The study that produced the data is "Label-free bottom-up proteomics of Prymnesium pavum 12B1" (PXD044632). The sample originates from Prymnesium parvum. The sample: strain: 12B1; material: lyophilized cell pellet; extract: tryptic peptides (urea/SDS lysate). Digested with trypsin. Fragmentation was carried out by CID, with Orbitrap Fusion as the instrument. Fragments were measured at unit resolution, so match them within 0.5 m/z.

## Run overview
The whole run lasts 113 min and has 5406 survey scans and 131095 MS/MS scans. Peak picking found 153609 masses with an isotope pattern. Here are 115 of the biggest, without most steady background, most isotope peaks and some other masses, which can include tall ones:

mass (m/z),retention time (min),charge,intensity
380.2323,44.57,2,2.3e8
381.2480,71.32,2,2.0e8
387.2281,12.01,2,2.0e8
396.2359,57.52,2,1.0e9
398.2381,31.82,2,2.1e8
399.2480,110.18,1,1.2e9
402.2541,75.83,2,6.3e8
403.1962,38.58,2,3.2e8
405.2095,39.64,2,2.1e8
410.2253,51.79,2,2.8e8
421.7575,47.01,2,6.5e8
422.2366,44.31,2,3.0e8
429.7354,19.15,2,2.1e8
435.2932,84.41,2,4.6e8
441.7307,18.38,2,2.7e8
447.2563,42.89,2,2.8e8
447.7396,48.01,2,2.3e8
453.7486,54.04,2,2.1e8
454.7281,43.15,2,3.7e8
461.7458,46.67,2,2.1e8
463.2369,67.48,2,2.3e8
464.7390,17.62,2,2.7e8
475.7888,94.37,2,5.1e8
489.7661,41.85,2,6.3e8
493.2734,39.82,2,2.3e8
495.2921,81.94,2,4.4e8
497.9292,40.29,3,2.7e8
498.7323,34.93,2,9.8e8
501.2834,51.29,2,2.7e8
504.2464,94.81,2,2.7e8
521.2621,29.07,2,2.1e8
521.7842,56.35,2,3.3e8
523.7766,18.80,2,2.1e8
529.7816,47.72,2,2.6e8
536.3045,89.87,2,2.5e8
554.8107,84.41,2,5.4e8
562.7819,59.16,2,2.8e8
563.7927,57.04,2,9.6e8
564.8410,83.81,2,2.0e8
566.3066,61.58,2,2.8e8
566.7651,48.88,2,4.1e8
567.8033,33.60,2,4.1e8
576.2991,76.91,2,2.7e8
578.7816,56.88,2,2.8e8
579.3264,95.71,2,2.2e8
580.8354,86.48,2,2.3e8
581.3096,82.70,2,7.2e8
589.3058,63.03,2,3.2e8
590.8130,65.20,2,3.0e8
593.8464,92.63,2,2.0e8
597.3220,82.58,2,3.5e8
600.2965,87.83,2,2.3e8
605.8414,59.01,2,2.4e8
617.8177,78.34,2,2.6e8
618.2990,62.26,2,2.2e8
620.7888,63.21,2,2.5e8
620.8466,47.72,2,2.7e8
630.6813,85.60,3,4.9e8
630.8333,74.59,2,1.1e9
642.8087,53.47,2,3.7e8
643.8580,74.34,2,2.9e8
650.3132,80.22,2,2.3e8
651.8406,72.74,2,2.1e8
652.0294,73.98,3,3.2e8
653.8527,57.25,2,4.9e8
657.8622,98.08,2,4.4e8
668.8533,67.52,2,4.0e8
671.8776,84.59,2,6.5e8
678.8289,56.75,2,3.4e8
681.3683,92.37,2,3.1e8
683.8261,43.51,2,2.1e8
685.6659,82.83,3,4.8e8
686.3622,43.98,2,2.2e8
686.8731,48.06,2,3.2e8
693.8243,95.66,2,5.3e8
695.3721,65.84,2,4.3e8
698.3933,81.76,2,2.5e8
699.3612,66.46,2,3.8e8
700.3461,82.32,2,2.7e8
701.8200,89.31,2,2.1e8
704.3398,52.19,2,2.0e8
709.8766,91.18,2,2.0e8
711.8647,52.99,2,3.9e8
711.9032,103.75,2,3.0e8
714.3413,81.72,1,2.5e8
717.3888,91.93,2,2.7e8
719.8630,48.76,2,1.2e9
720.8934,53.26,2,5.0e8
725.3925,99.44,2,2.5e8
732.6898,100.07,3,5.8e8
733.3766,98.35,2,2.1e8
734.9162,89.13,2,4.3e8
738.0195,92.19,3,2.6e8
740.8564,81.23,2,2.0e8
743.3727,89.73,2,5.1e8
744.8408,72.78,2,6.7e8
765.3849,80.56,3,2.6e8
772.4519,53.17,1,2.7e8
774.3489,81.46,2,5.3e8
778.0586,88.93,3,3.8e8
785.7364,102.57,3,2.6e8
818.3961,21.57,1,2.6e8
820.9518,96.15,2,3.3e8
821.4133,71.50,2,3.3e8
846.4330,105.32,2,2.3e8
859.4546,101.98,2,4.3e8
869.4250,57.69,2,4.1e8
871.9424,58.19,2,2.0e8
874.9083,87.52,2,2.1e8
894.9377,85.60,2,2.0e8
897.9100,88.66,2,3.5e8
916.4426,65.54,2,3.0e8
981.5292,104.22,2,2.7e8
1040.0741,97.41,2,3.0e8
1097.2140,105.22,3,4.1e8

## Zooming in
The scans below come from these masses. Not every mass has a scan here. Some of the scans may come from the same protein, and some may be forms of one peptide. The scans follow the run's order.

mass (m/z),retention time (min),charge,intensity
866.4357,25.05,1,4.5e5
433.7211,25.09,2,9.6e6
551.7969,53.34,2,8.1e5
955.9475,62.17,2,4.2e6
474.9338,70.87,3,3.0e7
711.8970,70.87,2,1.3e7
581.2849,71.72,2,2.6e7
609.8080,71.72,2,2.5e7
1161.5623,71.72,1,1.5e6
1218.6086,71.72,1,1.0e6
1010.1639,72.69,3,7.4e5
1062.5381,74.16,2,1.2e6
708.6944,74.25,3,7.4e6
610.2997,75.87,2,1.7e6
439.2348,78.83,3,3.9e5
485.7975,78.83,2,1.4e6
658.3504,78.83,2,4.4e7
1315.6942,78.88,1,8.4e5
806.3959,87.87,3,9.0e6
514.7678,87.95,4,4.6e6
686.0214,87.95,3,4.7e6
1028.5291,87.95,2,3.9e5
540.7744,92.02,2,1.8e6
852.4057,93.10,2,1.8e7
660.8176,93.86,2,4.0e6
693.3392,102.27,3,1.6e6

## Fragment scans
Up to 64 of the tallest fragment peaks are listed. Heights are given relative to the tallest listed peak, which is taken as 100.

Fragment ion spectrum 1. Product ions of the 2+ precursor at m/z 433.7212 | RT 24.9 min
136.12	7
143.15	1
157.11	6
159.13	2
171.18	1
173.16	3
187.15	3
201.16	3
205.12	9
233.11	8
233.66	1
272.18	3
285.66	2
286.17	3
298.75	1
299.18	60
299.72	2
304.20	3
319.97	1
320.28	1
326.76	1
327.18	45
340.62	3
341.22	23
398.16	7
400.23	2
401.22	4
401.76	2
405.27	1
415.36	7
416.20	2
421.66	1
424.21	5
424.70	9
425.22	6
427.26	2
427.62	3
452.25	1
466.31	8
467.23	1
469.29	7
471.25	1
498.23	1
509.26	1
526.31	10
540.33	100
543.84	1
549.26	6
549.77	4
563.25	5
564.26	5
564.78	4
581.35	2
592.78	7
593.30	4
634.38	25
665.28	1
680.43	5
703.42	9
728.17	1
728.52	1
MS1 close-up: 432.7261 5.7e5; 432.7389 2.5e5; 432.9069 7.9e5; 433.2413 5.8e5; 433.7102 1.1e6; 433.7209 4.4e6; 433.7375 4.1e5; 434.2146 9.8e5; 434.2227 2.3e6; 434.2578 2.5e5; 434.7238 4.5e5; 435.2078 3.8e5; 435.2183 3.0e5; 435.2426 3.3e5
Fragment ions: 341.22 -> y3, 469.29 -> y4, 540.33 -> y5, 703.42 -> y6, 327.18 -> b2, 398.16 -> b3, 526.31 -> b4, 299.18 -> a2, 424.70 -> parent-H2O++
Plausible peptides:
#1 YYAQPPK 95%

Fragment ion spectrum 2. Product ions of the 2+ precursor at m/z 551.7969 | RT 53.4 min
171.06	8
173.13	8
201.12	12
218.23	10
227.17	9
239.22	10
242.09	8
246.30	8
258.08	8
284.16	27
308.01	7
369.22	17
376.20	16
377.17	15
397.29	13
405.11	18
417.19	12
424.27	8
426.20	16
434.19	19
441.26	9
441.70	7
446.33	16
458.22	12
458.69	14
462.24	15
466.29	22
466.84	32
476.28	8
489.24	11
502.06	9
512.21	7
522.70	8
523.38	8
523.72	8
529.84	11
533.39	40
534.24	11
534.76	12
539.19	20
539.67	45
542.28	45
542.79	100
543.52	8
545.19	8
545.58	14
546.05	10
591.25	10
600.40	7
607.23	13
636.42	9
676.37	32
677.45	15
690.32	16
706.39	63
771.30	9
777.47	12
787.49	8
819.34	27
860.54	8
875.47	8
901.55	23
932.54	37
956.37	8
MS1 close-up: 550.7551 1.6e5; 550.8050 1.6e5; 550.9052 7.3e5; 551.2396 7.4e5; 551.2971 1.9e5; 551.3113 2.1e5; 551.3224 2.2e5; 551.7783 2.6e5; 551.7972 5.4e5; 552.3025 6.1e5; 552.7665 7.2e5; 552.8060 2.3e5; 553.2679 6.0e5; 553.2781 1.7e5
Fragment ions: 246.30 -> y2, 591.25 -> y5, 706.39 -> y6, 819.34 -> y7, 932.54 -> y8, 466.84 -> y8++, 171.06 -> b2, 284.16 -> b3, 397.29 -> b4, 512.21 -> b5, 956.37 -> b9, 369.22 -> a4, 542.79 -> parent-H2O++
Plausible peptides:
#1 VALIDC(+57.02)GQVK 99%

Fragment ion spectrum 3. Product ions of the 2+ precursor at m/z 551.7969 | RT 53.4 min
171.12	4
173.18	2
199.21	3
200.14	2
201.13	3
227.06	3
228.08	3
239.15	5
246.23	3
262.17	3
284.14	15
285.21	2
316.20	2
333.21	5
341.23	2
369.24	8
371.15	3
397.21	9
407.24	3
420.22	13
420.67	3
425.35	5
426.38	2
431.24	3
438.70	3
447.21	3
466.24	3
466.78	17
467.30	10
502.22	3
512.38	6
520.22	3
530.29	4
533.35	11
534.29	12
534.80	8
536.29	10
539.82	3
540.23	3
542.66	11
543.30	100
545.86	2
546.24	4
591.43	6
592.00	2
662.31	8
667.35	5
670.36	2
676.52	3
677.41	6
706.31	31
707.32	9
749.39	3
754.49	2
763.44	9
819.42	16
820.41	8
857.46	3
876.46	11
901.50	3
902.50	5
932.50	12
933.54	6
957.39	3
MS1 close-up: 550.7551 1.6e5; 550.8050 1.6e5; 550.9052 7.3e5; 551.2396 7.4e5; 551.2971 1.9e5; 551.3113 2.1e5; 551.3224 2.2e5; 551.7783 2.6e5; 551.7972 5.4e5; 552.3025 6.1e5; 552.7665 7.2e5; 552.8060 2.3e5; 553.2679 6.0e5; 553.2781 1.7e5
The same precursor as scan 2 and at about the same time. The peaks in common include scan 2's b4, b5, y2, y5, y6, y7, y8 and y8++.
Fragment ions: 246.23 -> y2, 431.24 -> y4, 591.43 -> y5, 706.31 -> y6, 819.42 -> y7, 932.50 -> y8, 466.78 -> y8++, 171.12 -> b2, 284.14 -> b3, 397.21 -> b4, 512.38 -> b5, 857.46 -> b8, 369.24 -> a4, 542.66 -> parent-H2O++, 707.32 -> y6 isotope, 820.41 -> y7 isotope, 933.54 -> y8 isotope
Plausible peptides:
#1 VALIDC(+57.02)GQVK 99%

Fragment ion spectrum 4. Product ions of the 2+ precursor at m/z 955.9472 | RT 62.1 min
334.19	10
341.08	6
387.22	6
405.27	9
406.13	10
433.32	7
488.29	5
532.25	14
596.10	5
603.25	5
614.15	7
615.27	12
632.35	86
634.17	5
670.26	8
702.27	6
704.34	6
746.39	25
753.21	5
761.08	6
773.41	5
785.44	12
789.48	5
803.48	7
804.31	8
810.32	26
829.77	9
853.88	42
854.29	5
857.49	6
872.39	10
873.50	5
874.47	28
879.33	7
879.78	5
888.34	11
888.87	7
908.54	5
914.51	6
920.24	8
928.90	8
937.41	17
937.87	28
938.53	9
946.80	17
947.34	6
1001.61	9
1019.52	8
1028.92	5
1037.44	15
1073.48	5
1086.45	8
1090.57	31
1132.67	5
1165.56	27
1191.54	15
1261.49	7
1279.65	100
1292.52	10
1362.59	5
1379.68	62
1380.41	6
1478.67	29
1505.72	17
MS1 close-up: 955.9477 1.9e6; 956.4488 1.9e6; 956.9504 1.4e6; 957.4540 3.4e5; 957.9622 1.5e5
Fragment ions: 406.13 -> y4, 632.35 -> y6, 746.39 -> y7, 874.47 -> y8, 1090.57 -> y10, 1191.54 -> y11, 1292.52 -> y12, 1379.68 -> y13, 1478.67 -> y14, 789.48 -> y15++, 334.19 -> b3, 433.32 -> b4, 532.25 -> b5, 908.54 -> b9, 1037.44 -> b10, 1165.56 -> b11, 1279.65 -> b12, 1505.72 -> b14, 853.88 -> b16++, 615.27 -> y6-NH3, 857.49 -> y8-NH3, 1073.48 -> y10-NH3, 1362.59 -> y13-NH3, 702.27 -> b7-H2O, 803.48 -> b8-H2O, 1019.52 -> b10-H2O, 1261.49 -> b12-H2O, 405.27 -> a4, 946.80 -> parent-H2O++
Plausible peptides:
#1 FDAVVSTTSEKNPENSSV 99%

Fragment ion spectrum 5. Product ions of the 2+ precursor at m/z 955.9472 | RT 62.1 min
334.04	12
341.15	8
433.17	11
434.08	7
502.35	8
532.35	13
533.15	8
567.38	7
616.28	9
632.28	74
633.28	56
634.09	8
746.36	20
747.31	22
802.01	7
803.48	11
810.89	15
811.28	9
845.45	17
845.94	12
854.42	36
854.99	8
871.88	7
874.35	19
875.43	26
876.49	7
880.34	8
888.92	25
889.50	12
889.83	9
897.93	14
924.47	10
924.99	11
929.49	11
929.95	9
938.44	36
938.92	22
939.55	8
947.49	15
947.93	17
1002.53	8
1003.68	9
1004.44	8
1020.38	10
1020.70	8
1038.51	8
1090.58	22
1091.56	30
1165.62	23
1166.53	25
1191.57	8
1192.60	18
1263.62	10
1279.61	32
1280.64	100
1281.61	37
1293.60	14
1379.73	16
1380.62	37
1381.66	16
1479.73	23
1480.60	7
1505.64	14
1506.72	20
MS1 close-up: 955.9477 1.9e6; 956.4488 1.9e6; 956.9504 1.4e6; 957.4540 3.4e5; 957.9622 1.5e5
Same precursor as scan 4 and at about the same time. Recurring here: that scan's b12, b14, y6, y7, y8, y10, y11 and y13.
Fragment ions: 632.28 -> y6, 746.36 -> y7, 874.35 -> y8, 502.35 -> y9++, 1090.58 -> y10, 1191.57 -> y11, 1379.73 -> y13, 334.04 -> b3, 433.17 -> b4, 532.35 -> b5, 1165.62 -> b11, 1279.61 -> b12, 1505.64 -> b14, 803.48 -> b8-H2O
Plausible peptides:
#1 FDAVVSTTSEKNPENSSV 99%

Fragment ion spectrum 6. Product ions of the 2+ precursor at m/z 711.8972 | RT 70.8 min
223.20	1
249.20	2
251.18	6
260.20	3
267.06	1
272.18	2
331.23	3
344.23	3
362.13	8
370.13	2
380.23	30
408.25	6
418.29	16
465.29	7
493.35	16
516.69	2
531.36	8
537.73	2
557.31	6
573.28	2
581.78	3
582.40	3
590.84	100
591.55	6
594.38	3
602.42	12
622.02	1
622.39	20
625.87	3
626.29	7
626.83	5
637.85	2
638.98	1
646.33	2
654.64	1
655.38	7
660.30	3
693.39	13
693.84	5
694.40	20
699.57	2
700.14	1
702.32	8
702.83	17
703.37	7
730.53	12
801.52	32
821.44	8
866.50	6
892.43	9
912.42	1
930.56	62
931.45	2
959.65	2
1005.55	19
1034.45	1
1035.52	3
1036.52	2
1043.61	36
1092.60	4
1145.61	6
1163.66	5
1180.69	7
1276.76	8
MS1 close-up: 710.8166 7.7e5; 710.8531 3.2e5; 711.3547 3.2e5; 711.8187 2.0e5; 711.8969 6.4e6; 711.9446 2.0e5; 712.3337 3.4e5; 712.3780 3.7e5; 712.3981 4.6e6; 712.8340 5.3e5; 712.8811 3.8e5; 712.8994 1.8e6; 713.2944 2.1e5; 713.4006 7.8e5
Fragment ions: 260.20 -> y2, 331.23 -> y3, 418.29 -> y4, 531.36 -> y5, 602.42 -> y6, 730.53 -> y7, 801.52 -> y8, 930.56 -> y9, 1043.61 -> y10, 1180.69 -> y11, 590.84 -> y11++, 655.38 -> y12++, 380.23 -> b3, 493.35 -> b4, 622.39 -> b5, 693.39 -> b6, 821.44 -> b7, 892.43 -> b8, 1005.55 -> b9, 1092.60 -> b10, 1276.76 -> b12, 362.13 -> b3-H2O, 1145.61 -> b11-H2O, 465.29 -> a4, 594.38 -> a5, 702.83 -> parent-H2O++, 931.45 -> y9 isotope
Plausible peptides:
#1 LEHLEAQAISALK 99%

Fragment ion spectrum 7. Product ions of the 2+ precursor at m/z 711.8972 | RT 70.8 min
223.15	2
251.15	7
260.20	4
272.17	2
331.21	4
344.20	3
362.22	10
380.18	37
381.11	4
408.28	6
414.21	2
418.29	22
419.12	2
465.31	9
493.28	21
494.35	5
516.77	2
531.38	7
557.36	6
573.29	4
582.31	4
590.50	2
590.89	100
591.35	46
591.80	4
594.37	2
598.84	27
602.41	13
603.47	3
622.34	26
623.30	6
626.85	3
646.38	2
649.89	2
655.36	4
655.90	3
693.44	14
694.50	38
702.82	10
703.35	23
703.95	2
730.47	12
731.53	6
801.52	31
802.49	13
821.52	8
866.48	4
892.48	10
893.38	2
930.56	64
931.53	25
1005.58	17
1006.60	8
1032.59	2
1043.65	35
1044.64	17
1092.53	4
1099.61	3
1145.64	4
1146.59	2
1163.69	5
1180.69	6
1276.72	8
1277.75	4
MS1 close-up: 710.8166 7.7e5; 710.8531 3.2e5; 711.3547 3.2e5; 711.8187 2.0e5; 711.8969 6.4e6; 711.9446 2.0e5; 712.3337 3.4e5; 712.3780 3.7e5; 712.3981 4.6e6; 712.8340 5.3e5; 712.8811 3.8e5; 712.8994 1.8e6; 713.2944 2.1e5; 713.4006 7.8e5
Same precursor as scan 6 and at about the same time. The peaks in common include scan 6's y6, y7, y8, y9, y10, y11, y11++ and y12++.
Fragment ions: 260.20 -> y2, 331.21 -> y3, 418.29 -> y4, 531.38 -> y5, 602.41 -> y6, 730.47 -> y7, 801.52 -> y8, 930.56 -> y9, 1043.65 -> y10, 1180.69 -> y11, 590.89 -> y11++, 655.36 -> y12++, 380.18 -> b3, 493.28 -> b4, 622.34 -> b5, 693.44 -> b6, 821.52 -> b7, 892.48 -> b8, 1005.58 -> b9, 1092.53 -> b10, 1276.72 -> b12, 362.22 -> b3-H2O, 1145.64 -> b11-H2O, 465.31 -> a4, 594.37 -> a5, 702.82 -> parent-H2O++, 381.11 -> b3 isotope, 419.12 -> y4 isotope, 494.35 -> b4 isotope, 603.47 -> y6 isotope, 623.30 -> b5 isotope, 731.53 -> y7 isotope, 802.49 -> y8 isotope, 893.38 -> b8 isotope, 931.53 -> y9 isotope, 1006.60 -> b9 isotope, 1044.64 -> y10 isotope, 1277.75 -> b12 isotope
Plausible peptides:
#1 LEHLEAQAISALK 99%

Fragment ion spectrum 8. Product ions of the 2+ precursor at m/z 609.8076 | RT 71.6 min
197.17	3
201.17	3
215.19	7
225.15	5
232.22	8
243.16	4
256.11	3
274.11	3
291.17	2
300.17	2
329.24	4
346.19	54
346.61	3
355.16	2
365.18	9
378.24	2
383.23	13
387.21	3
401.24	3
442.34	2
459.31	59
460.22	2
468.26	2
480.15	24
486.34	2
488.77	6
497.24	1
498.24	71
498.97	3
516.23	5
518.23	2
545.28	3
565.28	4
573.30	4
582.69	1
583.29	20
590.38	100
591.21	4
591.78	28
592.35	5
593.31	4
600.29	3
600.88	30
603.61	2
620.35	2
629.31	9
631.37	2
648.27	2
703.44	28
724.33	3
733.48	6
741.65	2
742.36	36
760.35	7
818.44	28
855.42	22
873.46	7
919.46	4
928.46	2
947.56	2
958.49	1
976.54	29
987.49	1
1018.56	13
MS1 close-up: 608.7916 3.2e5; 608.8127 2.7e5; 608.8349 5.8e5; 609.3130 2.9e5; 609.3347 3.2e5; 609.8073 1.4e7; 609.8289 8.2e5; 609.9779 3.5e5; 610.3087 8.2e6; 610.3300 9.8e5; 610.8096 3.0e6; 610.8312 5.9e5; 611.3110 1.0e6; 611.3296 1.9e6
Fragment ions: 232.22 -> y2, 346.19 -> y3, 459.31 -> y4, 590.38 -> y5, 703.44 -> y6, 818.44 -> y7, 919.46 -> y8, 976.54 -> y9, 488.77 -> y9++, 545.28 -> y10++, 243.16 -> b2, 300.17 -> b3, 401.24 -> b4, 516.23 -> b5, 629.31 -> b6, 760.35 -> b7, 873.46 -> b8, 987.49 -> b9, 329.24 -> y3-NH3, 442.34 -> y4-NH3, 573.30 -> y5-NH3, 958.49 -> y9-H2O, 225.15 -> b2-H2O, 383.23 -> b4-H2O, 498.24 -> b5-H2O, 742.36 -> b7-H2O, 855.42 -> b8-H2O, 600.88 -> parent-H2O++, 591.21 -> y5 isotope
Plausible peptides:
#1 ELGTDIMINGR 99%

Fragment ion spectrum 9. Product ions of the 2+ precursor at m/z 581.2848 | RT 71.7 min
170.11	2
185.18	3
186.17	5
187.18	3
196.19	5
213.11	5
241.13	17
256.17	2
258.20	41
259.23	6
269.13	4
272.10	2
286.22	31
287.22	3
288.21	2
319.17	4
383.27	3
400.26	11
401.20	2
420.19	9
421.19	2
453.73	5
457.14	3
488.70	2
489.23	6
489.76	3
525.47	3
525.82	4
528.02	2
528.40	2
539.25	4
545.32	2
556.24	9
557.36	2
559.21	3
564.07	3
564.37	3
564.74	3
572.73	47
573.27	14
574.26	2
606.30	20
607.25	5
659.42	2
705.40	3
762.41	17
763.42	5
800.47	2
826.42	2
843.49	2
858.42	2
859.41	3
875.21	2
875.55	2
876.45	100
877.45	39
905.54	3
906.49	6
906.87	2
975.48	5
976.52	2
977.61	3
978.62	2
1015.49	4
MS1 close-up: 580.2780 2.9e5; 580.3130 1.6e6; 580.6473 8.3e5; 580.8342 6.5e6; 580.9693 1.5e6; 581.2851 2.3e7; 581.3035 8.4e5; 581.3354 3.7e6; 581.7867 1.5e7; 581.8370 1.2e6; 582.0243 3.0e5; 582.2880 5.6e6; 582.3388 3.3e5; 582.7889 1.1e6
Fragment ions: 319.17 -> y3, 420.19 -> y4, 606.30 -> y5, 705.40 -> y6, 762.41 -> y7, 876.45 -> y8, 975.48 -> y9, 286.22 -> b2, 400.26 -> b3, 457.14 -> b4, 556.24 -> b5, 1015.49 -> b9, 858.42 -> y8-H2O, 859.41 -> y8-NH3, 383.27 -> b3-NH3, 539.25 -> b5-NH3, 826.42 -> b7-NH3, 258.20 -> a2, 572.73 -> parent-H2O++, 573.27 -> parent-NH3++, 401.20 -> b3 isotope, 421.19 -> y4 isotope, 557.36 -> b5 isotope, 607.25 -> y5 isotope, 763.42 -> y7 isotope, 877.45 -> y8 isotope, 976.52 -> y9 isotope
Plausible peptides:
#1 WVNGVWTGDK 99%

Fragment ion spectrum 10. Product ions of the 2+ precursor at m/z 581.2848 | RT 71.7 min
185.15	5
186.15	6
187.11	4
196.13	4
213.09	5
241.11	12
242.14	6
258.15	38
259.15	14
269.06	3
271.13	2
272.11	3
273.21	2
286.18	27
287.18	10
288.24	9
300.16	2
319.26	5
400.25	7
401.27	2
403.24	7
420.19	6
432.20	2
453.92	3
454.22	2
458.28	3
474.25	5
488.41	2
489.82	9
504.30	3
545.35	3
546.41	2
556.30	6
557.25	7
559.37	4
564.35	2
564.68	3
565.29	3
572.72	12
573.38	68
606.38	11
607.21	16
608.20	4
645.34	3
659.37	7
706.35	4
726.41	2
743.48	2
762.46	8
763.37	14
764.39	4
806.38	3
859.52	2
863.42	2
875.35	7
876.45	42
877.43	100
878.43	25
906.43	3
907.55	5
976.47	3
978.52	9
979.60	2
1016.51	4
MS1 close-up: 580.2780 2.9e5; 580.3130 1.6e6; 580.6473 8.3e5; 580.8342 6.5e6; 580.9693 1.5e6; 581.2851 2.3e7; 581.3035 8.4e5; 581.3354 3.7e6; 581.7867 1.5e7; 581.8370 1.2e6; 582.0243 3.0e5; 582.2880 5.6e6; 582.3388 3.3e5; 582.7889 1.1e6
Same precursor as scan 9 and at about the same time. The peaks in common include scan 9's b2, b3, b5, y3, y4, y5, y7 and y8.
Fragment ions: 319.26 -> y3, 420.19 -> y4, 606.38 -> y5, 762.46 -> y7, 876.45 -> y8, 286.18 -> b2, 400.25 -> b3, 556.30 -> b5, 403.24 -> y4-NH3, 258.15 -> a2, 401.27 -> b3 isotope
Plausible peptides:
#1 WVNGVWTGDK 99%

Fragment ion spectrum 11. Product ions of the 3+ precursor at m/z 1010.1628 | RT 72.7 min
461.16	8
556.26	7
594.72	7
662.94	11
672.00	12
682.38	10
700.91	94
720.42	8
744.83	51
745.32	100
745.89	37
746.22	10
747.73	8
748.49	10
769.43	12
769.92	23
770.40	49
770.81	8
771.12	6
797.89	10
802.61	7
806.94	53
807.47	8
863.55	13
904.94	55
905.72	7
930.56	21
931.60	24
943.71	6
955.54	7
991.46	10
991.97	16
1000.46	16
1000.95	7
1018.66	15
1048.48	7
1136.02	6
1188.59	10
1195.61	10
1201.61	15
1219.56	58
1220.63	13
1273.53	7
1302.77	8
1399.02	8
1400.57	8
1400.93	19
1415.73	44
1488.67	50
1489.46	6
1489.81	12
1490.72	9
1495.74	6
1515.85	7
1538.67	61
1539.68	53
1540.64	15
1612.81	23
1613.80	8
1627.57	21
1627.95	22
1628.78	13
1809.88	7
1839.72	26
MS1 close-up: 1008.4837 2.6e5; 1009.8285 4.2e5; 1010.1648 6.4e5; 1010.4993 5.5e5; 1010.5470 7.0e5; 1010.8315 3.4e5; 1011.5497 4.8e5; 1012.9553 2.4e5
Fragment ions: 461.16 -> y5, 931.60 -> y10, 1018.66 -> y11, 1188.59 -> y13, 1400.93 -> y15, 700.91 -> y15++, 1515.85 -> y16, 1612.81 -> y17, 806.94 -> y17++, 904.94 -> y19++, 1415.73 -> b14, 1627.95 -> b16, 1839.72 -> b18, 1000.46 -> y11-H2O, 797.89 -> y17-H2O++, 1201.61 -> b12-H2O, 1495.74 -> b15-NH3, 1613.80 -> y17 isotope, 1628.78 -> b16 isotope
Plausible peptides:
#1 GYPSQGDAKDTVPVPDPDGLSGVKGEAGSVK via the M+1 peak 90%

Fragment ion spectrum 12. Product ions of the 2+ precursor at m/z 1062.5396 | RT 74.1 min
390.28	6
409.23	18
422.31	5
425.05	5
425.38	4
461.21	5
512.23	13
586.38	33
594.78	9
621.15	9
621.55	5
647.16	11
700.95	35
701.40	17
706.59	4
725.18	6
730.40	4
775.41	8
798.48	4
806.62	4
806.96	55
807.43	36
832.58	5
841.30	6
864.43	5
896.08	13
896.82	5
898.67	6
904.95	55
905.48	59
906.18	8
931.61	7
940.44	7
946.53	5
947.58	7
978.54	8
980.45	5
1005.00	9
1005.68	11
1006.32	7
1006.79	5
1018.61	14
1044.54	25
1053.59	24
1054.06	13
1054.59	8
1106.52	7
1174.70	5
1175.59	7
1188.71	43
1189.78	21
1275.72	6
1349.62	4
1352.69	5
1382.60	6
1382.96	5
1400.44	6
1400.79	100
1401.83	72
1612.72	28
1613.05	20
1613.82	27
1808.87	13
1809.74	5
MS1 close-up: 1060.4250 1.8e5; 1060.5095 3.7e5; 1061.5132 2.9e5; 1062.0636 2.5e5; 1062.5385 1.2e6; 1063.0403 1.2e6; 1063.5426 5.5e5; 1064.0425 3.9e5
Fragment ions: 390.28 -> y4, 461.21 -> y5, 647.16 -> y7, 775.41 -> y8, 931.61 -> y10, 1018.61 -> y11, 1188.71 -> y13, 594.78 -> y13++, 1400.79 -> y15, 700.95 -> y15++, 1612.72 -> y17, 806.96 -> y17++, 1808.87 -> y19, 904.95 -> y19++, 1005.00 -> y21++, 512.23 -> b5, 1106.52 -> b11, 1349.62 -> b14, 1382.60 -> y15-H2O, 896.08 -> y19-H2O++, 1175.59 -> b12-H2O, 1053.59 -> parent-H2O++, 1189.78 -> y13 isotope, 1401.83 -> y15 isotope, 1809.74 -> y19 isotope
Plausible peptides:
#1 DTVPVPDPDGLSGVKGEAGSVK 99%

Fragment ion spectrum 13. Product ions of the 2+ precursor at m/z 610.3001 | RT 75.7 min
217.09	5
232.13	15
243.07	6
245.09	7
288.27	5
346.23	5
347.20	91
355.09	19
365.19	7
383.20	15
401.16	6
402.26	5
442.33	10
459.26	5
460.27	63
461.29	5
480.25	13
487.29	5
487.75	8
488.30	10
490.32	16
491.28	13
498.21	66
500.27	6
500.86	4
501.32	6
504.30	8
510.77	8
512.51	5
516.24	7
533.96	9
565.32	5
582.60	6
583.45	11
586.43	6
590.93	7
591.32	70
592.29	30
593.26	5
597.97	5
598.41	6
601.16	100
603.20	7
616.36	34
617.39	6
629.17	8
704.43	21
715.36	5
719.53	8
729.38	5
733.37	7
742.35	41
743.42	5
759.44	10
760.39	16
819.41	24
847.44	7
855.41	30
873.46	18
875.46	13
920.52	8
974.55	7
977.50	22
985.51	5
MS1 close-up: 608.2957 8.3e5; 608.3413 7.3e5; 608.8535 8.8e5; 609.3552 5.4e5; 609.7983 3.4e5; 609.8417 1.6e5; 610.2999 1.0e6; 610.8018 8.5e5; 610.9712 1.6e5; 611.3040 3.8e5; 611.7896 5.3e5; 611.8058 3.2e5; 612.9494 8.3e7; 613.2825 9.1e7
Relative to scan 8, this peptide measures about 0.99 Da heavier. The peaks in common include that scan's b2, b4, b5, b7, b8 and y2.
Fragment ions: 232.13 -> y2, 347.20 -> y3, 460.27 -> y4, 591.32 -> y5, 704.43 -> y6, 819.41 -> y7, 920.52 -> y8, 977.50 -> y9, 243.07 -> b2, 401.16 -> b4, 516.24 -> b5, 760.39 -> b7, 873.46 -> b8, 442.33 -> y4-H2O, 480.25 -> y9-H2O++, 383.20 -> b4-H2O, 498.21 -> b5-H2O, 742.35 -> b7-H2O, 855.41 -> b8-H2O, 488.30 -> a5, 601.16 -> parent-H2O++, 461.29 -> y4 isotope, 592.29 -> y5 isotope, 743.42 -> b7-H2O isotope
Plausible peptides:
#1 ELGTDIMIN(+0.98)GR 98%

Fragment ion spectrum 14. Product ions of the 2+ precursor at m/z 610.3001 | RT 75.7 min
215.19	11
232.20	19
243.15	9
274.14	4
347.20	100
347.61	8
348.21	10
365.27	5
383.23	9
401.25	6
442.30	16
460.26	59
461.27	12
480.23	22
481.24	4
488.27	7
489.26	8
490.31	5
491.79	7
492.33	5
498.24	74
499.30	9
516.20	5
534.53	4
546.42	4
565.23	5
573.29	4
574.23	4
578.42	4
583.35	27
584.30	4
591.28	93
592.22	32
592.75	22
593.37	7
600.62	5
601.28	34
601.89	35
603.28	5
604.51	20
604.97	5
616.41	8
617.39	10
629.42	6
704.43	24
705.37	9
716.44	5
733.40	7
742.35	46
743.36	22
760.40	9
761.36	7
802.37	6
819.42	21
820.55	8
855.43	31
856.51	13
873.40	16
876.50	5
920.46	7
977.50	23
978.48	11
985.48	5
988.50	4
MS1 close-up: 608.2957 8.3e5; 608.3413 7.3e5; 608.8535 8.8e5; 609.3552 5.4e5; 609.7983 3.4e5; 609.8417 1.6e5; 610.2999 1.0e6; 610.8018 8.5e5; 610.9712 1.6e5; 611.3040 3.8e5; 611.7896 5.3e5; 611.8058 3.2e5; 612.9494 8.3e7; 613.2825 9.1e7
The same precursor as scan 13 and at about the same time. The peaks in common include that scan's y2, y3, y4, y5, y6, y7, y8 and y9.
Fragment ions: 232.20 -> y2, 347.20 -> y3, 460.26 -> y4, 591.28 -> y5, 704.43 -> y6, 819.42 -> y7, 920.46 -> y8, 977.50 -> y9, 489.26 -> y9++, 243.15 -> b2, 401.25 -> b4, 516.20 -> b5, 629.42 -> b6, 760.40 -> b7, 873.40 -> b8, 988.50 -> b9, 442.30 -> y4-H2O, 573.29 -> y5-H2O, 574.23 -> y5-NH3, 802.37 -> y7-NH3, 480.23 -> y9-H2O++, 383.23 -> b4-H2O, 498.24 -> b5-H2O, 742.35 -> b7-H2O, 855.43 -> b8-H2O, 215.19 -> a2, 488.27 -> a5, 601.28 -> parent-H2O++, 461.27 -> y4 isotope, 499.30 -> b5-H2O isotope, 592.22 -> y5 isotope, 705.37 -> y6 isotope, 743.36 -> b7-H2O isotope, 820.55 -> y7 isotope, 856.51 -> b8-H2O isotope, 978.48 -> y9 isotope
Plausible peptides:
#1 ELGTDIMIN(+0.98)GR 99%

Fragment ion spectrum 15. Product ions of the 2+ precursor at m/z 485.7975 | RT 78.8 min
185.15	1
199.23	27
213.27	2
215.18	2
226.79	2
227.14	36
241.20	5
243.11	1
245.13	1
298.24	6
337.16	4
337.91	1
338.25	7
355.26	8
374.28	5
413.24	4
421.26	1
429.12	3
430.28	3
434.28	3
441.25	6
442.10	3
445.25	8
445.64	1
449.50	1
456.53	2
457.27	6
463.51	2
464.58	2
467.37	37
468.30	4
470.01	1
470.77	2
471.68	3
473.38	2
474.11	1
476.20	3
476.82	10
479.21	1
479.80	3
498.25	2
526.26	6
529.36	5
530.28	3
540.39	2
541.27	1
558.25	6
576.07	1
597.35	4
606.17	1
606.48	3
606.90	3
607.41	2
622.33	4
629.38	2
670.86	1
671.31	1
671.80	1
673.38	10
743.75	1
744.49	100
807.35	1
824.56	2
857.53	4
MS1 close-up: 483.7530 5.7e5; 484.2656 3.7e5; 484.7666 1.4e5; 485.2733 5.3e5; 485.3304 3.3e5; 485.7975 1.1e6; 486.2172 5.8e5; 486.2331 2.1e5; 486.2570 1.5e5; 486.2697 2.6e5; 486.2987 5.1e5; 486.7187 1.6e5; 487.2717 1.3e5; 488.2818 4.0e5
Fragment ions: 374.28 -> y3, 445.25 -> y4, 673.38 -> y6, 337.16 -> y6++, 744.49 -> y7, 857.53 -> y8, 227.14 -> b2, 298.24 -> b3, 413.24 -> b4, 526.26 -> b5, 597.35 -> b6, 824.56 -> b8, 540.39 -> y5-H2O, 199.23 -> a2, 476.82 -> parent-H2O++
Plausible peptides:
#1 LLADIANLK 99%

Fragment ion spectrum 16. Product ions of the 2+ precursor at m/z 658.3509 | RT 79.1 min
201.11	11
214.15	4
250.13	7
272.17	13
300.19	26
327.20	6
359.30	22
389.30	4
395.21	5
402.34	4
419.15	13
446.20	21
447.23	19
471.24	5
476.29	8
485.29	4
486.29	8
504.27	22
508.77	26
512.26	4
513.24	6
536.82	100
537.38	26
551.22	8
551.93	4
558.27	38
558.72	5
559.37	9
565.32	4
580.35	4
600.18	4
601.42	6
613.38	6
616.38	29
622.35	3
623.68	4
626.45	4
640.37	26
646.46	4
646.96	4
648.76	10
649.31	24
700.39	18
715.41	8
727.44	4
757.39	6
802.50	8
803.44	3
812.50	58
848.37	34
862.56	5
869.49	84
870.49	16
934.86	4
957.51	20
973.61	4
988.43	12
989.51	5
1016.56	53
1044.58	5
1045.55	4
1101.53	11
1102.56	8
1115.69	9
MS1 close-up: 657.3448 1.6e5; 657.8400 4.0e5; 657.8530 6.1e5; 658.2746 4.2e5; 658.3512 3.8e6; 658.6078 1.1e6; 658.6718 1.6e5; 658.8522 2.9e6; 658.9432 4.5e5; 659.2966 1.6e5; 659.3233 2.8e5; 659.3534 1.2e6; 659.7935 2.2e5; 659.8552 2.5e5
Fragment ions: 359.30 -> y3, 446.20 -> y4, 559.37 -> y5, 616.38 -> y6, 715.41 -> y7, 812.50 -> y8, 869.49 -> y9, 1016.56 -> y10, 508.77 -> y10++, 1115.69 -> y11, 558.27 -> y11++, 201.11 -> b2, 300.19 -> b3, 447.23 -> b4, 504.27 -> b5, 601.42 -> b6, 700.39 -> b7, 757.39 -> b8, 957.51 -> b10, 1044.58 -> b11, 486.29 -> b5-H2O, 419.15 -> a4, 476.29 -> a5, 272.17 -> y2 or a3, 649.31 -> parent-H2O++, 1045.55 -> b11 isotope
Plausible peptides:
#1 AEVFGPVGLSSPR 99%

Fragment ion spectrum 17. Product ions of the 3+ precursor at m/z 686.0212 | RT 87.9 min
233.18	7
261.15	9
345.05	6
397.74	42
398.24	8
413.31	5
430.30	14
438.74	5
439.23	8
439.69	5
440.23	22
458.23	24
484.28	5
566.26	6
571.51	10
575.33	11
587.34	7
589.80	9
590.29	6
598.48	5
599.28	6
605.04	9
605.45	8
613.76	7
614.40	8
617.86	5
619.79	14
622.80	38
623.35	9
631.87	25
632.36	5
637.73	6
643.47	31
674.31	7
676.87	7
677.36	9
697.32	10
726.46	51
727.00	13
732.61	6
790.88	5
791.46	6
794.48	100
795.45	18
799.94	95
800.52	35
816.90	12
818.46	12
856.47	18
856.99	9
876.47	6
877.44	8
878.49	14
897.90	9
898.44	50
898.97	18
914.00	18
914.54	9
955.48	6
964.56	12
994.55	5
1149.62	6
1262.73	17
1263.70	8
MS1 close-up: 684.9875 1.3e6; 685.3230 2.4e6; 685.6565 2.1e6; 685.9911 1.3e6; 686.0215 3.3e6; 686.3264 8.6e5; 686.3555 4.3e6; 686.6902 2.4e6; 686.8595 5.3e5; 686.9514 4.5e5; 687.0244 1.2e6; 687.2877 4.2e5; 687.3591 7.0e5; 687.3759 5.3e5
Fragment ions: 413.31 -> y3, 484.28 -> y4, 598.48 -> y5, 697.32 -> y6, 794.48 -> y7, 397.74 -> y7++, 994.55 -> y9, 571.51 -> y10++, 619.79 -> y11++, 726.46 -> y13++, 799.94 -> y14++, 856.47 -> y15++, 914.00 -> y16++, 964.56 -> y17++, 643.47 -> y17+++, 345.05 -> b4, 458.23 -> b5, 605.45 -> b6, 818.46 -> b8, 1149.62 -> b11, 575.33 -> b11++, 1262.73 -> b12, 631.87 -> b12++, 440.23 -> b5-H2O, 587.34 -> b6-H2O, 622.80 -> b12-H2O++, 430.30 -> a5, 795.45 -> y7 isotope, 1263.70 -> b12 isotope
Plausible peptides:
#1 GATDIFGRPFSLPVNAEHK 99%

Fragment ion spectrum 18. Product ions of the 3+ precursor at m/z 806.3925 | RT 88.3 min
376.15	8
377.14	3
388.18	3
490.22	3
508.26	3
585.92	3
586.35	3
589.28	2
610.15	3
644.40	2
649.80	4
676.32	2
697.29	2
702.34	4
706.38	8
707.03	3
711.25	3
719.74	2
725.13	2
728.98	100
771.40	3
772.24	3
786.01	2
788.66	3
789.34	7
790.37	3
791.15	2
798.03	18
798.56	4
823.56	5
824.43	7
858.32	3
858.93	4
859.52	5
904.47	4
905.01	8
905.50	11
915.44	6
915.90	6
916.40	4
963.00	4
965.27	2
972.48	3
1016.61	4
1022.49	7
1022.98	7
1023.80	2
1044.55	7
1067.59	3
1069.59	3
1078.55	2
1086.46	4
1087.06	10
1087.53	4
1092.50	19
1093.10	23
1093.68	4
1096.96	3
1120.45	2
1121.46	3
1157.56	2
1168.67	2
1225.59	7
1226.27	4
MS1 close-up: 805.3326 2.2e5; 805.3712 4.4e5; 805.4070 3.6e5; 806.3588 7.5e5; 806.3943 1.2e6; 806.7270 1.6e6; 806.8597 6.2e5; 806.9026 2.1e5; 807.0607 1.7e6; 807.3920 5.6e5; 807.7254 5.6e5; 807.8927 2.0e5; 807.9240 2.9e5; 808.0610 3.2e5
Fragment ions: 610.15 -> b5, 1120.45 -> b9, 1092.50 -> y20++ or a9
Plausible peptides:
#1 SFPYDPQWVKPPANSAGADELK 90%

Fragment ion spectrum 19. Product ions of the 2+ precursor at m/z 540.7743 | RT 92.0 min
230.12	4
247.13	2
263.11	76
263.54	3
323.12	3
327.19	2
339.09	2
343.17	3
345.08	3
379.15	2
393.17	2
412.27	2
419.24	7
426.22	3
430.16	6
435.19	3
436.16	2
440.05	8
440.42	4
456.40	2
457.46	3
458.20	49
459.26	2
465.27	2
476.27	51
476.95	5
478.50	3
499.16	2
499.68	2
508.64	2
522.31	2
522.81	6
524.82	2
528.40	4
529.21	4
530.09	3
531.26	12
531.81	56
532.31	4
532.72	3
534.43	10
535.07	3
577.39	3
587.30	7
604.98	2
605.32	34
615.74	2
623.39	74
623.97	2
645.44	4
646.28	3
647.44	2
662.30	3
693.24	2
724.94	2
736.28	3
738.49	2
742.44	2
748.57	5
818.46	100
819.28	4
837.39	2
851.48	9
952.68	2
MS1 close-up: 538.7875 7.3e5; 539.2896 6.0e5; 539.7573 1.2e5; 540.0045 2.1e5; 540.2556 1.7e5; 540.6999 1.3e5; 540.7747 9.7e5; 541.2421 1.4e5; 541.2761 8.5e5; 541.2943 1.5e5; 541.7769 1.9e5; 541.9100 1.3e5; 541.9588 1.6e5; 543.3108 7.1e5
Relative to scan 17, the neutral mass is about 975.51 Da lighter. The peaks in common include scan 17's b4, b5, b6 and b8. Shifted by that mass, divided by the ion's charge: scan 17's y16++ to 426.22 (y7++ here).
Fragment ions: 263.11 -> y2, 419.24 -> y3, 476.27 -> y4, 623.39 -> y5, 851.48 -> y7, 426.22 -> y7++, 230.12 -> b3, 345.08 -> b4, 458.20 -> b5, 605.32 -> b6, 662.30 -> b7, 818.46 -> b8, 327.19 -> b4-H2O, 587.30 -> b6-H2O, 531.81 -> parent-H2O++, 819.28 -> b8 isotope
Plausible peptides:
#1 GATDIFGRPF 99%

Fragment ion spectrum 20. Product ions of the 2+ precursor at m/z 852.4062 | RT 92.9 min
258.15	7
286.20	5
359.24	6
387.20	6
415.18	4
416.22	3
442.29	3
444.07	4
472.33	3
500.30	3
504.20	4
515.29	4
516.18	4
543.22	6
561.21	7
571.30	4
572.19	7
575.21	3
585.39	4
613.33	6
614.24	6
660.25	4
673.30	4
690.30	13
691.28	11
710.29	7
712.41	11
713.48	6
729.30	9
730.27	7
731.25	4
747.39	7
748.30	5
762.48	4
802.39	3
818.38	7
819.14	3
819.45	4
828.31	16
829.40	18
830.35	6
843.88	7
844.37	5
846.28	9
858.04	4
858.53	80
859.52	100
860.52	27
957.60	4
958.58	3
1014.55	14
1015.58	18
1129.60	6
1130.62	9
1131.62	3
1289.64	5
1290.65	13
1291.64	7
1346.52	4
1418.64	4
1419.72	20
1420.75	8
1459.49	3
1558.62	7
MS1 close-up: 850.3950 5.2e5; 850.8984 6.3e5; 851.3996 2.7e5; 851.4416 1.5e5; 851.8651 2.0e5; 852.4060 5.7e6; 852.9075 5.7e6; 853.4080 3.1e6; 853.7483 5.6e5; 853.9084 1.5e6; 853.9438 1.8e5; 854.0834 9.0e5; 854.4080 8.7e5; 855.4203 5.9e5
Fragment ions: 359.24 -> y3, 472.33 -> y4, 858.53 -> y7, 957.60 -> y8, 1014.55 -> y9, 1129.60 -> y10, 1289.64 -> y11, 1418.64 -> y12, 286.20 -> b2, 415.18 -> b3, 575.21 -> b4, 690.30 -> b5, 747.39 -> b6, 846.28 -> b7, 729.30 -> b6-H2O, 828.31 -> b7-H2O, 829.40 -> b7-NH3, 258.15 -> a2, 387.20 -> a3, 818.38 -> a7, 830.35 -> b7-NH3 isotope
Plausible peptides:
#1 WVEC(+57.02)DGVPC(+57.02)ELLVK 99%

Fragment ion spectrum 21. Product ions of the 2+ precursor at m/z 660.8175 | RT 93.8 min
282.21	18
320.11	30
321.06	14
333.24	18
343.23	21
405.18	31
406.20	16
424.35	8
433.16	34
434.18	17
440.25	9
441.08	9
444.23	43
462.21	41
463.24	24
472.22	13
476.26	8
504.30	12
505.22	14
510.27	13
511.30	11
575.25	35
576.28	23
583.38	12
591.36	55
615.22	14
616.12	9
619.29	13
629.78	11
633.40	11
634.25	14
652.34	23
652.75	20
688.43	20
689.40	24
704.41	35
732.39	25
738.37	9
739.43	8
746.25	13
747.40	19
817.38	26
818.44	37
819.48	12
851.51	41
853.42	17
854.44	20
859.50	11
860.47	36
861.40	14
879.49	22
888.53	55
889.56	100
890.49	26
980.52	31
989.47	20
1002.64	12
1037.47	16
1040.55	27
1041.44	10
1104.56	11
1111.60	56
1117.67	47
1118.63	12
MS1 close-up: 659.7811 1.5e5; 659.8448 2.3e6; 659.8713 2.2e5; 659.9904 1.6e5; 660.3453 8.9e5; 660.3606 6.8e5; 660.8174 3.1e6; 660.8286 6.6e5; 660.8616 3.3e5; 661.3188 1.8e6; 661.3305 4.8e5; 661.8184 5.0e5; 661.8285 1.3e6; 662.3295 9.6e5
Fragment ions: 333.24 -> y3, 462.21 -> y4, 575.25 -> y5, 688.43 -> y6, 817.38 -> y7, 888.53 -> y8, 320.11 -> b3, 433.16 -> b4, 504.30 -> b5, 633.40 -> b6, 746.25 -> b7, 859.50 -> b8, 615.22 -> b6-H2O, 405.18 -> a4, 476.26 -> a5
Plausible peptides:
#1 GM(+15.99)DIAELIEDAK 99%

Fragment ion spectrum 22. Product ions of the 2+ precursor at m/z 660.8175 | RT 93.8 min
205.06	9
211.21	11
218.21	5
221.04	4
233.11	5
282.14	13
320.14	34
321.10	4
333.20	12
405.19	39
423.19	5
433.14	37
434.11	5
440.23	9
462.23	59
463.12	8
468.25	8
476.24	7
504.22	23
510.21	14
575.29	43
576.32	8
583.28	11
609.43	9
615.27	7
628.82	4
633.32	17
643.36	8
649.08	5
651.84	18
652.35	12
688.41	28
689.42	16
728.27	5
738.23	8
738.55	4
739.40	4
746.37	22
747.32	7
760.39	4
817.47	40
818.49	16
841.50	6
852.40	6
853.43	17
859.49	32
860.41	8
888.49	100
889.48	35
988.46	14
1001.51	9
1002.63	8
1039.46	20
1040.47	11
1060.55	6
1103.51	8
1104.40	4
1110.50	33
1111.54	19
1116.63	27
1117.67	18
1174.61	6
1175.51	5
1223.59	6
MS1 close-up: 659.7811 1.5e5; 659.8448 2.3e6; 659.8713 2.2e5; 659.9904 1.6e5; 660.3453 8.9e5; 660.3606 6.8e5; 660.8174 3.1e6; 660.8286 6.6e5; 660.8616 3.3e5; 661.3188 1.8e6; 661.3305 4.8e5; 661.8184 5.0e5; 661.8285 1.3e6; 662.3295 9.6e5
Same precursor as scan 21 and at about the same time. Shared peaks include that scan's b7, b8, y3, y4, y5, y6, y7 and y8.
Fragment ions: 218.21 -> y2, 333.20 -> y3, 462.23 -> y4, 575.29 -> y5, 688.41 -> y6, 817.47 -> y7, 888.49 -> y8, 1001.51 -> y9, 1116.63 -> y10, 205.06 -> b2, 320.14 -> b3, 433.14 -> b4, 504.22 -> b5, 633.32 -> b6, 746.37 -> b7, 859.49 -> b8, 988.46 -> b9, 1103.51 -> b10, 1174.61 -> b11, 615.27 -> b6-H2O, 728.27 -> b7-H2O, 841.50 -> b8-H2O, 405.19 -> a4, 476.24 -> a5, 651.84 -> parent-H2O++, 434.11 -> b4 isotope, 463.12 -> y4 isotope, 576.32 -> y5 isotope, 689.42 -> y6 isotope, 747.32 -> b7 isotope, 818.49 -> y7 isotope, 860.41 -> b8 isotope, 889.48 -> y8 isotope, 1104.40 -> b10 isotope, 1117.67 -> y10 isotope, 1175.51 -> b11 isotope
Plausible peptides:
#1 GM(+15.99)DIAELIEDAK 99%

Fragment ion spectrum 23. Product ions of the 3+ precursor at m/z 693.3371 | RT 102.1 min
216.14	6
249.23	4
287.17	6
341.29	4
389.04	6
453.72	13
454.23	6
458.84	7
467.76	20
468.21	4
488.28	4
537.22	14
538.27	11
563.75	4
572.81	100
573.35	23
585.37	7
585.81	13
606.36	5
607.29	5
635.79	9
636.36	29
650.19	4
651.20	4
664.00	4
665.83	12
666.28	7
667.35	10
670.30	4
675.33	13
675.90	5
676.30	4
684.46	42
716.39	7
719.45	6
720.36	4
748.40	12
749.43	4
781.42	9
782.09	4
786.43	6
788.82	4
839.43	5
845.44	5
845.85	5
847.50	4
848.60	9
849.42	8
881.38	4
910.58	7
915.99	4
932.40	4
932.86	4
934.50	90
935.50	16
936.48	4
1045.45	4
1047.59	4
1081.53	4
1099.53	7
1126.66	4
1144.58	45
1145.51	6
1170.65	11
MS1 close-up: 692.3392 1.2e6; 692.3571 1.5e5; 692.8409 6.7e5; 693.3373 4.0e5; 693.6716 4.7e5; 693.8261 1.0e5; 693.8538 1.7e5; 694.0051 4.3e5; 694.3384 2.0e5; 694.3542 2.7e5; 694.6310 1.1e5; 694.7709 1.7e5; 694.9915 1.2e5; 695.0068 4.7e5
Fragment ions: 716.39 -> y6, 932.40 -> y8, 1047.59 -> y9, 1144.58 -> y10, 572.81 -> y10++, 665.83 -> y11++, 249.23 -> b2, 748.40 -> b6, 934.50 -> b7, 467.76 -> b7++, 749.43 -> b6 isotope, 935.50 -> b7 isotope, 1145.51 -> y10 isotope
Plausible peptides:
#1 TFDRDLWPDSEDVIELK 99%

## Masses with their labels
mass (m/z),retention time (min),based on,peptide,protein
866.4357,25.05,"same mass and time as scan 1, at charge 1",YYAQPPK,Nitrate/nitrite transporter (A0AB34JQH5)
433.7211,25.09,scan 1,YYAQPPK,Nitrate/nitrite transporter (A0AB34JQH5)
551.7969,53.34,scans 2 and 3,VALIDC(+57.02)GQVK,Protein kinase domain-containing protein (A0AB34IY53)
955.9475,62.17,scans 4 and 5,FDAVVSTTSEKNPENSSV,Nitrate/nitrite transporter (A0AB34JQH5)
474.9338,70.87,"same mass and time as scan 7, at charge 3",LEHLEAQAISALK,Thioredoxin domain-containing protein (A0AB34K6I6)
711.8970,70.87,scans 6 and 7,LEHLEAQAISALK,Thioredoxin domain-containing protein (A0AB34K6I6)
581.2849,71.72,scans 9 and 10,WVNGVWTGDK,Thioredoxin domain-containing protein (A0AB34K6I6)
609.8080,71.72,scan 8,ELGTDIMINGR,Thioredoxin domain-containing protein (A0AB34K6I6)
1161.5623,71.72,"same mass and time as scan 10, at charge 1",WVNGVWTGDK,Thioredoxin domain-containing protein (A0AB34K6I6)
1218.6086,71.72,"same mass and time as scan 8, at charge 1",ELGTDIMINGR,Thioredoxin domain-containing protein (A0AB34K6I6)
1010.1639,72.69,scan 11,GYPSQGDAKDTVPVPDPDGLSGVKGEAGSVK via the M+1 peak,Thioredoxin domain-containing protein (A0AB34K6I6)
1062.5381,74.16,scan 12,DTVPVPDPDGLSGVKGEAGSVK,Thioredoxin domain-containing protein (A0AB34K6I6)
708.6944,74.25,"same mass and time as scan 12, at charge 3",DTVPVPDPDGLSGVKGEAGSVK,Thioredoxin domain-containing protein (A0AB34K6I6)
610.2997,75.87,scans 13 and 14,ELGTDIMIN(+0.98)GR,Thioredoxin domain-containing protein (A0AB34K6I6)
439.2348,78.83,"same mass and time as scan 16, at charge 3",AEVFGPVGLSSPR,Thioredoxin domain-containing protein (A0AB34K6I6)
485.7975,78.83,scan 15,LLADIANLK,Protein kinase domain-containing protein (A0AB34IY53)
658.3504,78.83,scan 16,AEVFGPVGLSSPR,Thioredoxin domain-containing protein (A0AB34K6I6)
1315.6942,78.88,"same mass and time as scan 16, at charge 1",AEVFGPVGLSSPR,Thioredoxin domain-containing protein (A0AB34K6I6)
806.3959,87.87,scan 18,SFPYDPQWVKPPANSAGADELK,Nitrate/nitrite transporter (A0AB34JQH5)
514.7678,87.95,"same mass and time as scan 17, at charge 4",GATDIFGRPFSLPVNAEHK,Nitrate/nitrite transporter (A0AB34JQH5)
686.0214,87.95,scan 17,GATDIFGRPFSLPVNAEHK,Nitrate/nitrite transporter (A0AB34JQH5)
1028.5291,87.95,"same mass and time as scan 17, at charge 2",GATDIFGRPFSLPVNAEHK,Nitrate/nitrite transporter (A0AB34JQH5)
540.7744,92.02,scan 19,GATDIFGRPF,Nitrate/nitrite transporter (A0AB34JQH5)
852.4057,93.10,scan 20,WVEC(+57.02)DGVPC(+57.02)ELLVK,Nitrate/nitrite transporter (A0AB34JQH5)
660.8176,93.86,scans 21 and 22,GM(+15.99)DIAELIEDAK,Thioredoxin domain-containing protein (A0AB34K6I6)
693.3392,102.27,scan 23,TFDRDLWPDSEDVIELK,Thioredoxin domain-containing protein (A0AB34K6I6)

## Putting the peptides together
- Scans 1, 4, 5, 17, 18, 19 and 20: 6 peptides of Nitrate/nitrite transporter (AB1Y20_018069, A0AB34JQH5). These scans cover residues 30-48, 329-335, 447-460 and 577-616 of its 616 residues.
- Scans 2, 3 and 15: 2 peptides of Protein kinase domain-containing protein (AB1Y20_004822, A0AB34IY53). These scans cover residues 235-243 and 387-396 of its 611 residues.
- Scans 6, 7, 8, 9, 10, 11, 12, 13, 14, 16, 21, 22 and 23: 8 peptides of Thioredoxin domain-containing protein (AB1Y20_000819, A0AB34K6I6). These scans cover residues 42-53, 57-69, 135-147, 188-198, 253-293 and 331-347 of its 448 residues.